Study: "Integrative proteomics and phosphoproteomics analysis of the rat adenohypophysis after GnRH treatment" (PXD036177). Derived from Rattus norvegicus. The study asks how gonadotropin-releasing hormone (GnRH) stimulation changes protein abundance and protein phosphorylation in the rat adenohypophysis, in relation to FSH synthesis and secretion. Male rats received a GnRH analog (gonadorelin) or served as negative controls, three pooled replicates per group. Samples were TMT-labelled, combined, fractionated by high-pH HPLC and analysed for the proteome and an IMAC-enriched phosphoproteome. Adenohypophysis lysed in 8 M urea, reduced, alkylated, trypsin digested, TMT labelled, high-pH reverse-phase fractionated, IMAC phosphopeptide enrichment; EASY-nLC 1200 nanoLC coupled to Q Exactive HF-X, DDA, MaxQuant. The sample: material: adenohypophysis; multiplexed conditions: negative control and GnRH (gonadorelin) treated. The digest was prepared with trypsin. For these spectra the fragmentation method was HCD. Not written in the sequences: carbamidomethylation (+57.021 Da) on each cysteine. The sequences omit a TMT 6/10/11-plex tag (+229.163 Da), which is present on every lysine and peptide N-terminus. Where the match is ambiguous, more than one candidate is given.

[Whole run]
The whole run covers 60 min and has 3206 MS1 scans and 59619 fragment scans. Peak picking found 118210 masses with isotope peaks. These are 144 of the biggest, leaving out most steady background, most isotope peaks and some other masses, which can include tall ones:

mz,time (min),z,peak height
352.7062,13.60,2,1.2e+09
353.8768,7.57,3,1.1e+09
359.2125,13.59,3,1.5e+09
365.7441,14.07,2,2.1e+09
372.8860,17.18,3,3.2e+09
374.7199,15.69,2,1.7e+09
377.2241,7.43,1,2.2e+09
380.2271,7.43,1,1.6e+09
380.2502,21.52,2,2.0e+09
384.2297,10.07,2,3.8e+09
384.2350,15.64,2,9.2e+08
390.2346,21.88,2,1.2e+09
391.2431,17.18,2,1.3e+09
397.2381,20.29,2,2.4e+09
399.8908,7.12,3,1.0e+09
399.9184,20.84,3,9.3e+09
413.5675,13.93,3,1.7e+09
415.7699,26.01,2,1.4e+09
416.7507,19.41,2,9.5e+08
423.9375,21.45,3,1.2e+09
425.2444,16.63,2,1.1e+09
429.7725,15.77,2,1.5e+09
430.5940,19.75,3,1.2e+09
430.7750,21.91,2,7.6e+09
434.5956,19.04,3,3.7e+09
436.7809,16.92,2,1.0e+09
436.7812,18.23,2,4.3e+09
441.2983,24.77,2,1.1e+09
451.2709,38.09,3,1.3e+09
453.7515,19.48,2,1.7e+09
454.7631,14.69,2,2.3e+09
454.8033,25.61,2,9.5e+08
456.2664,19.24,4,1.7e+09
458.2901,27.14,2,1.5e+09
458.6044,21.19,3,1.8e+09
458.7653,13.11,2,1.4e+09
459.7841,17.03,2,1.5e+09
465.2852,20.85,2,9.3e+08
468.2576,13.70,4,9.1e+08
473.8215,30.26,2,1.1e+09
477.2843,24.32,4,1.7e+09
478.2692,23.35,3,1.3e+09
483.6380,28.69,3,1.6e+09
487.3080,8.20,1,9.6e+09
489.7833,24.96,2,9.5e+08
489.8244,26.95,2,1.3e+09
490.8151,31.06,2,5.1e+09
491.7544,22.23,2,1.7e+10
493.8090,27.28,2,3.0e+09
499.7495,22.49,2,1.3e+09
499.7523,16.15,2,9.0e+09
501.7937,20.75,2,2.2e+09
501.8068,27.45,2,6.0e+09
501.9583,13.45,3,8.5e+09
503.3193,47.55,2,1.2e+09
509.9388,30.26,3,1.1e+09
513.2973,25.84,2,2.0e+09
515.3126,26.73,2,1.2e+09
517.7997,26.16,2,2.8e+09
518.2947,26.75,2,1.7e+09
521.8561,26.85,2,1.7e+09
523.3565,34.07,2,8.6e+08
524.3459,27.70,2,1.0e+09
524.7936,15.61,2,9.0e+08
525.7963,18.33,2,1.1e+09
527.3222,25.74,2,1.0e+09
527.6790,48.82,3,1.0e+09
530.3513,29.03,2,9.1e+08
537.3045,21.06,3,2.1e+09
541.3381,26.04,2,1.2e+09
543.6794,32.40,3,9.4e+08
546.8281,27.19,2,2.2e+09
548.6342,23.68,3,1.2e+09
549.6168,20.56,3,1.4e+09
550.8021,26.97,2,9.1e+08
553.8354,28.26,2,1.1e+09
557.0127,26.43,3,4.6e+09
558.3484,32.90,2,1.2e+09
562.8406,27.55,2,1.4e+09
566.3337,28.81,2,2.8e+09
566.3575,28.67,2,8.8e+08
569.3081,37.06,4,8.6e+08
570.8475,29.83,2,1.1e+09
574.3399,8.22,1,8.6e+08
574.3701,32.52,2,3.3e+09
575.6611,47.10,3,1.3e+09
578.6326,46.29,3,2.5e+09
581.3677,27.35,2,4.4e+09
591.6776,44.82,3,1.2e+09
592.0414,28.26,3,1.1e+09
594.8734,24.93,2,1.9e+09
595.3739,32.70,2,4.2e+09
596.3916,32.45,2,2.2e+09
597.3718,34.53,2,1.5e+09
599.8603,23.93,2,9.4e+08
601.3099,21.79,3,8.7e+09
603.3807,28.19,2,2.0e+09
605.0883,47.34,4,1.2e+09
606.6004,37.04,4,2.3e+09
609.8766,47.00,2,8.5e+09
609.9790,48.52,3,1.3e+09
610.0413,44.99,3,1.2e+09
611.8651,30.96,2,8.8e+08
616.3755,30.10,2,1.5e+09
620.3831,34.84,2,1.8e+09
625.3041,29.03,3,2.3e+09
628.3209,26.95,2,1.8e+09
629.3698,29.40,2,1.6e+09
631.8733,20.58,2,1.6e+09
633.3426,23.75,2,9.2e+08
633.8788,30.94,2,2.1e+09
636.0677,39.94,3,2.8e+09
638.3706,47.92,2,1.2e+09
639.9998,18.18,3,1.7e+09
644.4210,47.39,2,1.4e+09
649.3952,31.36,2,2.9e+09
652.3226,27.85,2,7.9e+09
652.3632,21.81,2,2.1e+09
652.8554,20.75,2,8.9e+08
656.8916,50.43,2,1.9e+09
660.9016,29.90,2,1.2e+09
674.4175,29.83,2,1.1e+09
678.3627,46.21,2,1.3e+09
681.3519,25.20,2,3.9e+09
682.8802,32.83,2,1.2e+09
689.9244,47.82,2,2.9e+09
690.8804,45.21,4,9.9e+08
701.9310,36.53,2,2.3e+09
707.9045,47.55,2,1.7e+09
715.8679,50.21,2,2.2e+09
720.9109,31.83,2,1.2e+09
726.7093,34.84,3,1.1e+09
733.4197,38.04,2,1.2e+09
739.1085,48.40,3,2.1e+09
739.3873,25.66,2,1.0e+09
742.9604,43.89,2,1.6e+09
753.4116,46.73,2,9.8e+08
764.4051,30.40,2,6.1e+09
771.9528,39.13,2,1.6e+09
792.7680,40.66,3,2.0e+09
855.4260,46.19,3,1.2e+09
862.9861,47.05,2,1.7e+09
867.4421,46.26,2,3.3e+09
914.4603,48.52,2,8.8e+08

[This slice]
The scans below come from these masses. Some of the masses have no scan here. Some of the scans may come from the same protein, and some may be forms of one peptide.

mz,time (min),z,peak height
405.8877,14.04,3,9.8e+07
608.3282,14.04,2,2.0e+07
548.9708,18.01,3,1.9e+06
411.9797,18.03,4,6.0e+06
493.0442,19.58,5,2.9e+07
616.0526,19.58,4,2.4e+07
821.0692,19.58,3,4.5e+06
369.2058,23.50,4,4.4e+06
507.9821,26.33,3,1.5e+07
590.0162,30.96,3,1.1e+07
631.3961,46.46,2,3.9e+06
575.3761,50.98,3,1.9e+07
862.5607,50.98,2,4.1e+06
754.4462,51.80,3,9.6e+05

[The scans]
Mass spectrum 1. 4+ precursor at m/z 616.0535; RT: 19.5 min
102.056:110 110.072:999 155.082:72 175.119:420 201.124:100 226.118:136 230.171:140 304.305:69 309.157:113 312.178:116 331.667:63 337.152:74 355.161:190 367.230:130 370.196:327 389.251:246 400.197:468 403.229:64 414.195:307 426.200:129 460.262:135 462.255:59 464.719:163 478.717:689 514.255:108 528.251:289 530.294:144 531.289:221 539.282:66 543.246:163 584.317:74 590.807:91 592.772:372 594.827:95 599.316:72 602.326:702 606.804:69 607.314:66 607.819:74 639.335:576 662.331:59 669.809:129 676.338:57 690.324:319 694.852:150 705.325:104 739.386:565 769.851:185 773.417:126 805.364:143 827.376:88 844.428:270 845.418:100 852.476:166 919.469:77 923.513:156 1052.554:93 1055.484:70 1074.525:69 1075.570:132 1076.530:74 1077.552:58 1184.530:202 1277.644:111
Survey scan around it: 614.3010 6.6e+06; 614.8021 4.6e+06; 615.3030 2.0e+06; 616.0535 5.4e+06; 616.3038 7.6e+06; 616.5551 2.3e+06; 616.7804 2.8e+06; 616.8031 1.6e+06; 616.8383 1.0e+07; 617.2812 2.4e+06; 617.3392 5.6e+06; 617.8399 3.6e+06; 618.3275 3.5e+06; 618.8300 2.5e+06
Fragment assignments: 102.056 immonium E; 110.072 immonium H; 155.082 int(PG); 175.119 y1; 226.118 int(PGA); 230.171 intact tag; 355.161 int(EPGA); 367.230 b1; 370.196 y6^2+; 403.229 y3; 414.195 b4^2+; 426.200 int(PGAEA); 462.255 y8^2+; 478.717 b5^2+; 528.251 b6^2+; 530.294 b2; 531.289 y4; 539.282 int(PGAEAL); 584.317 y5-H2O; 590.807 y11^2+; 592.772 b7^2+; 602.326 y5; 639.335 y12^2+; 662.331 a3; 669.809 b9^2+; 690.324 b3; 694.852 y13-H2O^2+; 705.325 b10^2+; 739.386 y6; 769.851 b11^2+; 805.364 b12^2+; 827.376 b4; 852.476 y7; 923.513 y8; 1052.554 y9; 1055.484 b6; 1184.530 b7
Assignment: HYCHEVEPGAEALHAQVER
Posterior probability: 99%
Alternative assignments: none in contention
Protein: Myb-binding protein 1A (Mybbp1a, O35821)

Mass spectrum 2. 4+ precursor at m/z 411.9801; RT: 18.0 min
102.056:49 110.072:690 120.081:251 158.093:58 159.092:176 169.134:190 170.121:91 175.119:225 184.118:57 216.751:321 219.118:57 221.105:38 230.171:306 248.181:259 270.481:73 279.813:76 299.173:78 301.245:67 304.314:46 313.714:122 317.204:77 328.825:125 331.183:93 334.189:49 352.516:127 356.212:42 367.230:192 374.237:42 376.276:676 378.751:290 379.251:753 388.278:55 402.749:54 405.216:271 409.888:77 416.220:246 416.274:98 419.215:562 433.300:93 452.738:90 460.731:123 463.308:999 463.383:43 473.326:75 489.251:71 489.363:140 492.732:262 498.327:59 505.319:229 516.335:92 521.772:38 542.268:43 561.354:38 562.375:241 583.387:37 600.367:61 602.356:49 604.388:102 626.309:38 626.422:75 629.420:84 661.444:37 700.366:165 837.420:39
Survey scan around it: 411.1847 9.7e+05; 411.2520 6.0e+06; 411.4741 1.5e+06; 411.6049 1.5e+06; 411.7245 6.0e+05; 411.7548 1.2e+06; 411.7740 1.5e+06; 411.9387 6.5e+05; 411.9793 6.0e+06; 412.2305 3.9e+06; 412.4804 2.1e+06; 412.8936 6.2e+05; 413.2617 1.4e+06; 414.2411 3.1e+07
Fragment assignments: 102.056 immonium E; 110.072 immonium H; 120.081 immonium F; 184.118 b1^2+; 230.171 intact tag; 279.813 b5^3+; 328.825 b6^3+; 367.230 b1; 376.276 y1; 419.215 b5^2+; 463.308 y2; 492.732 b6^2+; 542.268 b7^2+; 562.375 y3; 626.309 b9-H2O^2+; 661.444 y4; 700.366 b4; 837.420 b5
Assignment: HFGEHM(ox)VVSK
Posterior probability: 99%
Alternative assignments: none in contention
Protein: Myb-binding protein 1A (Mybbp1a, O35821)

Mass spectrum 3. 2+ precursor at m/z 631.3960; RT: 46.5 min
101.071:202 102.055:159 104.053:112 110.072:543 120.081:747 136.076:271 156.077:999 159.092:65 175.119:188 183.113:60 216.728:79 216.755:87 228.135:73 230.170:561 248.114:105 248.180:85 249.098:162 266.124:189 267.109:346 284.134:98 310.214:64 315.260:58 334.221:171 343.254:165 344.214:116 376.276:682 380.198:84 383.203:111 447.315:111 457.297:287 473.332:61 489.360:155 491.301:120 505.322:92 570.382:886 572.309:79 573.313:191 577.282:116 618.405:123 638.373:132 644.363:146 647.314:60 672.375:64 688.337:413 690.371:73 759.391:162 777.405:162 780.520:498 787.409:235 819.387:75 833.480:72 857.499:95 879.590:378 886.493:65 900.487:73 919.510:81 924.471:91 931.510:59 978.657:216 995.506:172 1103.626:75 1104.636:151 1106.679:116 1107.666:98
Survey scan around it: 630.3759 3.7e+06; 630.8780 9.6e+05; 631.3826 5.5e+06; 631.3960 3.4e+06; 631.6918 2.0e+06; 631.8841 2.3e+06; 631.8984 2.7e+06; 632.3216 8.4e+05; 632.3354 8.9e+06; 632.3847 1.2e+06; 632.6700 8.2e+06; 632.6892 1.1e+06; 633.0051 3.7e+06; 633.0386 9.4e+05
Fragment assignments: 101.071 immonium Q; 110.072 immonium H; 156.077 y1; 230.170 intact tag; 266.124 y2-H2O; 267.109 y2-NH3; 284.134 y2; 310.214 int(PIV); 344.214 b1; 383.203 y3; 457.297 b2; 570.382 b3; 780.520 b5; 879.590 b6; 978.657 b7
Assignment: NLLPIVVQH
Posterior probability: 99%
Alternative assignments: none in contention
Protein: Myb-binding protein 1A (Mybbp1a, O35821)

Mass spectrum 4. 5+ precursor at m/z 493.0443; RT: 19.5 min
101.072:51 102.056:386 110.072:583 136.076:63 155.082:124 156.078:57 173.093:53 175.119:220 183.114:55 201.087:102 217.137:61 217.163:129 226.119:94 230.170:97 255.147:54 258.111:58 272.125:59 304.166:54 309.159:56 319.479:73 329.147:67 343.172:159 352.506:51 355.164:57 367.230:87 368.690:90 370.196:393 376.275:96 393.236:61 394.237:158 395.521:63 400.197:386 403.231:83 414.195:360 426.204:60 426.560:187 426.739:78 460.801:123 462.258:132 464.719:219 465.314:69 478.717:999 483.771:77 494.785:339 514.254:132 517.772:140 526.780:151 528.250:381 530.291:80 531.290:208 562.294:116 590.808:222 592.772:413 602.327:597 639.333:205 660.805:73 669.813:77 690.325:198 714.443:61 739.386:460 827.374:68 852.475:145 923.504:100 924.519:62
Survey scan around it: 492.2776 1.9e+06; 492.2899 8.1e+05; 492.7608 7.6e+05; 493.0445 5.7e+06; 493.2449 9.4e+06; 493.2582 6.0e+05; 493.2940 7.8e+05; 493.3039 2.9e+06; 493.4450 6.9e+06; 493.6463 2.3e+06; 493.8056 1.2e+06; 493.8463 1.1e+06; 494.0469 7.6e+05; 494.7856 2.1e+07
Same neutral mass as scan 1, in a different charge state and at about the same time. Recurring here: that scan's y5, y6, y6^2+, y7, y8, y8^2+, y11^2+ and y12^2+.
Fragment assignments: 101.072 immonium Q; 102.056 immonium E; 110.072 immonium H; 136.076 immonium Y; 155.082 int(PG); 173.093 int(AE-CO); 175.119 y1; 201.087 int(AE); 226.119 int(PGA); 230.170 intact tag; 258.111 int(GAE); 272.125 int(AEA); 304.166 y2; 319.479 b5^3+; 329.147 int(GAEA); 352.506 b6^3+; 355.164 int(EPGA); 367.230 b1; 370.196 y6^2+; 395.521 b7^3+; 403.231 y3; 414.195 b4^2+; 426.560 y12^3+; 426.739 y7^2+; 462.258 y8^2+; 478.717 b5^2+; 517.772 y9-H2O^2+; 526.780 y9^2+; 528.250 b6^2+; 530.291 b2; 531.290 y4; 562.294 y10^2+; 590.808 y11^2+; 592.772 b7^2+; 602.327 y5; 639.333 y12^2+; 660.805 b9-H2O^2+; 669.813 b9^2+; 690.325 b3; 739.386 y6; 852.475 y7; 923.504 y8
Assignment: HYCHEVEPGAEALHAQVER
Posterior probability: 99%
Alternative assignments: none in contention
Protein: Myb-binding protein 1A (Mybbp1a, O35821)

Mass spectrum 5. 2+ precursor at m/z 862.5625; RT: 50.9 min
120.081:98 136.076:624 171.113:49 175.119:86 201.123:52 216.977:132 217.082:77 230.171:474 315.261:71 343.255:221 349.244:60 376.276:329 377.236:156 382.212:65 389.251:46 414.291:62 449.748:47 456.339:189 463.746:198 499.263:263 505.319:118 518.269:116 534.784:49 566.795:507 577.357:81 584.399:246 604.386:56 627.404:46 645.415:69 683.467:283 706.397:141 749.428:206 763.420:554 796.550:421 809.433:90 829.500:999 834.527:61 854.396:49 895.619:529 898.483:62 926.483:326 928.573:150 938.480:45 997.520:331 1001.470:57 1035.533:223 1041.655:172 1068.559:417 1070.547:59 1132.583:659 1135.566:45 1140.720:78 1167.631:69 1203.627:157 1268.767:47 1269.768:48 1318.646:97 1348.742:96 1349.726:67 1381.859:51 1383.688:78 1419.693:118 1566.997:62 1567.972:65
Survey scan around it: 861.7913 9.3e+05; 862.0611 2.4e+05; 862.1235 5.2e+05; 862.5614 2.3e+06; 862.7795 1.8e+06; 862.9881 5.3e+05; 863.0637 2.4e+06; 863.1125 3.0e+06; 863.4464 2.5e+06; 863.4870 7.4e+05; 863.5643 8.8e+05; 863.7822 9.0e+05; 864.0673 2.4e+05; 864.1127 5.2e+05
Fragment assignments: 230.171 intact tag; 315.261 a1; 343.255 b1; 376.276 y1; 456.339 b2; 505.319 y2; 584.399 b3; 604.386 y3; 683.467 b4; 796.550 b5; 829.500 y5; 895.619 b6; 928.573 y6; 1041.655 y7; 1140.720 y8; 1381.859 y10
Assignment: LLQVLVPQVEK
Posterior probability: 99%
Alternative assignments: none in contention
Protein: HID1 domain containing (Hid1, D4A0C3)
Likely co-fragmented peptide: ALYEGYAAVTDAPPECFLTLR [z=3] - 175.119 y1; 389.251 y3; 414.291 b2; 577.357 b3; 706.397 b4; 763.420 b5; 809.433 y6; 926.483 b6; 938.480 y7; 997.520 b7; 1035.533 y8; 1068.559 b8; 1132.583 y9; 1167.631 b9; 1203.627 y10; 1318.646 y11; 1419.693 y12

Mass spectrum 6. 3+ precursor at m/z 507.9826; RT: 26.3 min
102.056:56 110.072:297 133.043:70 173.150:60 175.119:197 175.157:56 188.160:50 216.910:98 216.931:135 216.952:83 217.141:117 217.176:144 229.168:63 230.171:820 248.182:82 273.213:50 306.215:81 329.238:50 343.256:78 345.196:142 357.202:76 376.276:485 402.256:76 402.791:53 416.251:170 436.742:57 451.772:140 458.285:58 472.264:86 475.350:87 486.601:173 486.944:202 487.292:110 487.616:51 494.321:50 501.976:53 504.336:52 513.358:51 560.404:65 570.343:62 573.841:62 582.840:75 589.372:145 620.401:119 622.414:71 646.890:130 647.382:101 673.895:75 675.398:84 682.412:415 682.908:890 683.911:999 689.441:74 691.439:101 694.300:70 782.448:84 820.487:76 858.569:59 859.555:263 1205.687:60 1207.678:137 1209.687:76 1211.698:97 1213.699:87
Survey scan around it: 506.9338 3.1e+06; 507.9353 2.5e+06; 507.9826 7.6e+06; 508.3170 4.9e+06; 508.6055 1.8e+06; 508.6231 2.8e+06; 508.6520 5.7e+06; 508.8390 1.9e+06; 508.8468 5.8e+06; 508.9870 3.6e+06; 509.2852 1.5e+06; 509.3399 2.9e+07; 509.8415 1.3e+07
Fragment assignments: 102.056 immonium E; 230.171 intact tag; 345.196 b1; 376.276 y1; 416.251 b3^2+; 451.772 b4^2+; 501.976 p-H2O^3+; 573.841 b6^2+; 589.372 y6^2+; 620.401 y3; 691.439 y4; 820.487 y5
Assignment: DKEALMK
Posterior probability: 98%
Alternative assignments: none in contention
Protein: Myb-binding protein 1A (Mybbp1a, O35821)

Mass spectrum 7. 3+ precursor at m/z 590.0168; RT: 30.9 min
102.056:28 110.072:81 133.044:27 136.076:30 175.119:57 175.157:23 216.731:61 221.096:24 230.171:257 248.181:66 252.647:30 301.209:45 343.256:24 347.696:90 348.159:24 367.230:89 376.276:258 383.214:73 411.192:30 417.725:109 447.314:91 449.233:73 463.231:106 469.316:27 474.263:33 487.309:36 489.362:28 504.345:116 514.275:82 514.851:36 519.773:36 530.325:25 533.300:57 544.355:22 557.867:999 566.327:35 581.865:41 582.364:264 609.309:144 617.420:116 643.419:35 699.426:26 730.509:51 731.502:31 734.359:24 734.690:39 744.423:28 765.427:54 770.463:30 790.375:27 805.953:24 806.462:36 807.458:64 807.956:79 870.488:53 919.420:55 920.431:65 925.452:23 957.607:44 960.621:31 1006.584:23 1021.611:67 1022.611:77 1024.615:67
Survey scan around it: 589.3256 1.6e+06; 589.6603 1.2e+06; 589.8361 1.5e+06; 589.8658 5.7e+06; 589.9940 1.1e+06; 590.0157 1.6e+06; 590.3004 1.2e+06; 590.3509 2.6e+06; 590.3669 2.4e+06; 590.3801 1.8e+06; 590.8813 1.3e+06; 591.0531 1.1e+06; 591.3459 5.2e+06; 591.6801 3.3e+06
Fragment assignments: 110.072 immonium H; 133.044 immonium C(cam); 230.171 intact tag; 347.696 b4^2+; 367.230 b1; 376.276 y1; 383.214 b5^2+; 463.231 b6^2+; 487.309 y2-NH3; 519.773 b7^2+; 566.327 b3; 617.420 y3; 730.509 y4; 765.427 b5; 925.452 b6
Assignment: HQAQACLLLQK
Posterior probability: 99%
Alternative assignments: none in contention
Protein: Myb-binding protein 1A (Mybbp1a, O35821)

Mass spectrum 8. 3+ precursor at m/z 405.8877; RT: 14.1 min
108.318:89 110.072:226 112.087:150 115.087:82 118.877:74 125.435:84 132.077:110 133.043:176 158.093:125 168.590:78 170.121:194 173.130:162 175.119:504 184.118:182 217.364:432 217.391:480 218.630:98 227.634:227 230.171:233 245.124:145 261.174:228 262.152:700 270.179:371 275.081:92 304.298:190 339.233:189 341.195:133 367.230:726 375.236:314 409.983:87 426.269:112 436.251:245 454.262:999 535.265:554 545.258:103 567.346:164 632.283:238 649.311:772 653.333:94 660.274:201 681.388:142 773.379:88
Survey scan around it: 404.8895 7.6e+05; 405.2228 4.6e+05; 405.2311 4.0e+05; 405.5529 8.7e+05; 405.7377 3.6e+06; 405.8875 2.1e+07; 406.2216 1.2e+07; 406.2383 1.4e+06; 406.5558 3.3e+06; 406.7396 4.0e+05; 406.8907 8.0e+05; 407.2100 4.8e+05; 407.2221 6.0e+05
Fragment assignments: 110.072 immonium H; 112.087 immonium R-NH3; 133.043 immonium C(cam); 158.093 y1-NH3; 175.119 y1; 184.118 b1^2+; 218.630 b2-H2O^2+; 227.634 b2^2+; 230.171 intact tag; 245.124 y2-NH3; 262.152 y2; 275.081 int(NC); 339.233 a1; 341.195 b4^2+; 367.230 b1; 375.236 y3; 426.269 a2; 436.251 b2-H2O; 454.262 b2; 535.265 y4; 567.346 b3; 632.283 y5-NH3; 649.311 y5; 681.388 b4
Assignment: HSLNCLSR
Posterior probability: 99%
Alternative assignments: none in contention
Protein: Glutathione S-transferase LANCL1 (Lancl1, Q9QX69)

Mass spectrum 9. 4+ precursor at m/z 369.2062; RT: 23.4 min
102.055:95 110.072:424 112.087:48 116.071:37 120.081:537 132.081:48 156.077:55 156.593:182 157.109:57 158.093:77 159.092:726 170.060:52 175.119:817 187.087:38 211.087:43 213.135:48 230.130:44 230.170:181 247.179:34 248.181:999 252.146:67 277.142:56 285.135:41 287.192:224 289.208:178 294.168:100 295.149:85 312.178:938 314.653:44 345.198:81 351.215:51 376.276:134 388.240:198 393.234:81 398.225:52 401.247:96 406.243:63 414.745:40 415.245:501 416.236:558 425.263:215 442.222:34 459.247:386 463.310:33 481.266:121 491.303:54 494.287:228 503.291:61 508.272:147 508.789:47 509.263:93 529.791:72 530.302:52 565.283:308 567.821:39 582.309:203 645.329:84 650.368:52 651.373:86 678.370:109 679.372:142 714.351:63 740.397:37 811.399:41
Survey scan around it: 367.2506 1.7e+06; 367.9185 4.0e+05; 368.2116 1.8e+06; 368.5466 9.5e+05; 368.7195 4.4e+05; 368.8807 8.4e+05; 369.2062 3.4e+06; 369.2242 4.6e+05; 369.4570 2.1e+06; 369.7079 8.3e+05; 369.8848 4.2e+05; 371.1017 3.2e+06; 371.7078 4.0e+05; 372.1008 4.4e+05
Fragment assignments: 102.055 immonium E; 110.072 immonium H; 112.087 immonium R-NH3; 156.593 y2^2+; 157.109 y1-H2O; 158.093 y1-NH3; 175.119 y1; 213.135 y3^2+; 230.170 intact tag; 287.192 b1; 294.168 y2-H2O; 295.149 y2-NH3; 312.178 y2; 388.240 a2; 398.225 b2-H2O; 416.236 b2; 425.263 y3; 529.791 y9^2+
Assignment: GEVGTYNVLHR
Posterior probability: 50%
Alternative assignments: GEVGTYNVHLR - 20%

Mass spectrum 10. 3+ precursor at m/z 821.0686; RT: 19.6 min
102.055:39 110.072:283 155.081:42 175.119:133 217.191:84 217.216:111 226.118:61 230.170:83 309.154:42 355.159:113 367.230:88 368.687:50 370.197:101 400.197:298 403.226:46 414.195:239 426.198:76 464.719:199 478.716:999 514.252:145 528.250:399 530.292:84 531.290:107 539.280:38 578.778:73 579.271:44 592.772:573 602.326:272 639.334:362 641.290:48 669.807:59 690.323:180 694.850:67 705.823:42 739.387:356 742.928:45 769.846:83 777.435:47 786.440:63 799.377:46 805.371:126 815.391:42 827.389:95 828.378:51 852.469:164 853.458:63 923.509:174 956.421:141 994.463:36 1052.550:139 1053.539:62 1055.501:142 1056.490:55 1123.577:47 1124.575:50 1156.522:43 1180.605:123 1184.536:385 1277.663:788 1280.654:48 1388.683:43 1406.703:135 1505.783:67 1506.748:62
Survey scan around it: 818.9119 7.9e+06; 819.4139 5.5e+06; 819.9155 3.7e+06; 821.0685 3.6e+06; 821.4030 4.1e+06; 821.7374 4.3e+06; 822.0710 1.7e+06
The same neutral mass as scan 1, in a different charge state and at about the same time. Recurring here: scan 1's y4, y5, y6, y6^2+, y7, y8, y9 and y12^2+.
Fragment assignments: 102.055 immonium E; 110.072 immonium H; 155.081 int(PG); 175.119 y1; 226.118 int(PGA); 230.170 intact tag; 355.159 int(EPGA); 367.230 b1; 370.197 y6^2+; 403.226 y3; 414.195 b4^2+; 426.198 int(PGAEA); 478.716 b5^2+; 528.250 b6^2+; 530.292 b2; 531.290 y4; 539.280 int(PGAEAL); 592.772 b7^2+; 602.326 y5; 639.334 y12^2+; 641.290 b8^2+; 669.807 b9^2+; 690.323 b3; 694.850 y13-H2O^2+; 739.387 y6; 769.846 b11^2+; 805.371 b12^2+; 815.391 p-NH3^3+; 827.389 b4; 852.469 y7; 923.509 y8; 956.421 b5; 1052.550 y9; 1055.501 b6; 1123.577 y10; 1124.575 y10 iso1; 1180.605 y11; 1184.536 b7; 1277.663 y12; 1388.683 y13-H2O; 1406.703 y13; 1505.783 y14
Assignment: HYCHEVEPGAEALHAQVER
Posterior probability: 99%
Alternative assignments: none in contention
Protein: Myb-binding protein 1A (Mybbp1a, O35821)

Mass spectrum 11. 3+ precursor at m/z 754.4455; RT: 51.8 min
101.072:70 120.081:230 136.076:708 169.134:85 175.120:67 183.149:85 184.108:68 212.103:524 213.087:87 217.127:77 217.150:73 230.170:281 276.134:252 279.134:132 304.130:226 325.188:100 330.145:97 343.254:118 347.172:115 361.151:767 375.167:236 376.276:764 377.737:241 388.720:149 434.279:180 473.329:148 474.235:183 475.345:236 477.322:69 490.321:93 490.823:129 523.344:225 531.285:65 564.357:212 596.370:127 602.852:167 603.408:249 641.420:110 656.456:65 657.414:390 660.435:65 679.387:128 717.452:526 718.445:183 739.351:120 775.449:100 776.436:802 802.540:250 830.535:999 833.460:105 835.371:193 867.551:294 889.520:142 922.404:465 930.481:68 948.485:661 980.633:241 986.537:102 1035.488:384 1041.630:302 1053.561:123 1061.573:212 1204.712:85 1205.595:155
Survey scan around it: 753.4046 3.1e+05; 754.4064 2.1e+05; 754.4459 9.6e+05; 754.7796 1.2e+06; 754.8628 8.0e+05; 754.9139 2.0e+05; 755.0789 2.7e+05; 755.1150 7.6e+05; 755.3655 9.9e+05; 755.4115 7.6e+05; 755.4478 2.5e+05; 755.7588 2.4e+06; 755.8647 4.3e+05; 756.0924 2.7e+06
Fragment assignments: 101.072 immonium Q; 136.076 immonium Y; 230.170 intact tag; 325.188 int(NPL); 343.254 b1; 376.276 y1; 388.720 y5^2+; 477.322 y2; 564.357 y3; 657.414 b4; 679.387 y4; 776.436 y5; 867.551 b6; 889.520 y6; 980.633 b7
Assignment: LLSNPLLQTYLPN(deam)STK
Posterior probability: 99%
Alternative assignments: none in contention
Protein: HID1 domain containing (Hid1, D4A0C3)

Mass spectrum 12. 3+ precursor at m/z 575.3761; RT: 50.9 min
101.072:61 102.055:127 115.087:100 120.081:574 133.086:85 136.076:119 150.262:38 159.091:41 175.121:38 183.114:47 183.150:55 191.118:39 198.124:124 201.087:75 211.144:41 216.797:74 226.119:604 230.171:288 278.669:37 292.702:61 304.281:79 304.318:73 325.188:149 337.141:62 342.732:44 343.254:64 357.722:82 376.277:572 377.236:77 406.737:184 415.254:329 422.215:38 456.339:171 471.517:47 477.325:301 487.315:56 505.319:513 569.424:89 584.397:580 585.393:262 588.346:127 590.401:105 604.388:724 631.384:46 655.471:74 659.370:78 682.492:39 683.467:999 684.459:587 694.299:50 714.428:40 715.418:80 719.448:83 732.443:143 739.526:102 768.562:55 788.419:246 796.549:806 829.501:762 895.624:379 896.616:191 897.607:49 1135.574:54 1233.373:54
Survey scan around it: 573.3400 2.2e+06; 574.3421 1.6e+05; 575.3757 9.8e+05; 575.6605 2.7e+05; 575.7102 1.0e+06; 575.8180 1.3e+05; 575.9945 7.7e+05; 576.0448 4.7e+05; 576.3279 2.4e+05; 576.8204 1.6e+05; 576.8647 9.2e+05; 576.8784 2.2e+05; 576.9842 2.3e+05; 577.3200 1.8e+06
Same neutral mass as scan 5, at another charge and at about the same time. The peaks in common include scan 5's b3, b4, b5, b6, y1, y2, y3 and y5.
Fragment assignments: 101.072 immonium Q; 102.055 immonium E; 198.124 int(PQ-CO); 226.119 int(PQ); 230.171 intact tag; 325.188 int(VPQ); 343.254 b1; 357.722 y4-H2O^2+; 376.277 y1; 406.737 y5-NH3^2+; 415.254 y5^2+; 456.339 b2; 505.319 y2; 584.397 b3; 604.388 y3; 655.471 a4; 683.467 b4; 715.418 y4-NH3; 732.443 y4; 796.549 b5; 829.501 y5; 895.624 b6
Assignment: LLQVLVPQVEK
Posterior probability: 99%
Alternative assignments: none in contention
Protein: HID1 domain containing (Hid1, D4A0C3)

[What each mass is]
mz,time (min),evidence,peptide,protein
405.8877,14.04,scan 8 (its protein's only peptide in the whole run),HSLNCLSR,Lancl1 (rests on one peptide)
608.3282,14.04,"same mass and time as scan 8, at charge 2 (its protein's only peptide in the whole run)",HSLNCLSR,Lancl1 (rests on one peptide)
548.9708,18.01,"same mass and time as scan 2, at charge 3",HFGEHM(ox)VVSK,Mybbp1a
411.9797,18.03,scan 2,HFGEHM(ox)VVSK,Mybbp1a
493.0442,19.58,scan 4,HYCHEVEPGAEALHAQVER,Mybbp1a
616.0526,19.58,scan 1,HYCHEVEPGAEALHAQVER,Mybbp1a
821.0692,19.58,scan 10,HYCHEVEPGAEALHAQVER,Mybbp1a
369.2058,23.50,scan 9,GEVGTYNVLHR (uncertain),-
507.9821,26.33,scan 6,DKEALMK,Mybbp1a
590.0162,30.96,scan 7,HQAQACLLLQK,Mybbp1a
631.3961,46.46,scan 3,NLLPIVVQH,Mybbp1a
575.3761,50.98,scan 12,LLQVLVPQVEK,Hid1
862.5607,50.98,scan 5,LLQVLVPQVEK,Hid1
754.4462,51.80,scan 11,LLSNPLLQTYLPN(deam)STK,Hid1

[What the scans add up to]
- Scans 1, 2, 3, 4, 6, 7 and 10: 5 peptides of Myb-binding protein 1A (Mybbp1a, O35821). These scans cover residues 150-156, 330-339, 886-904, 1008-1016 and 1025-1035 of its 1344 residues.
- Scans 5, 11 and 12: 2 peptides of HID1 domain containing (Hid1, D4A0C3). These scans cover residues 348-363 and 700-710 of its 788 residues.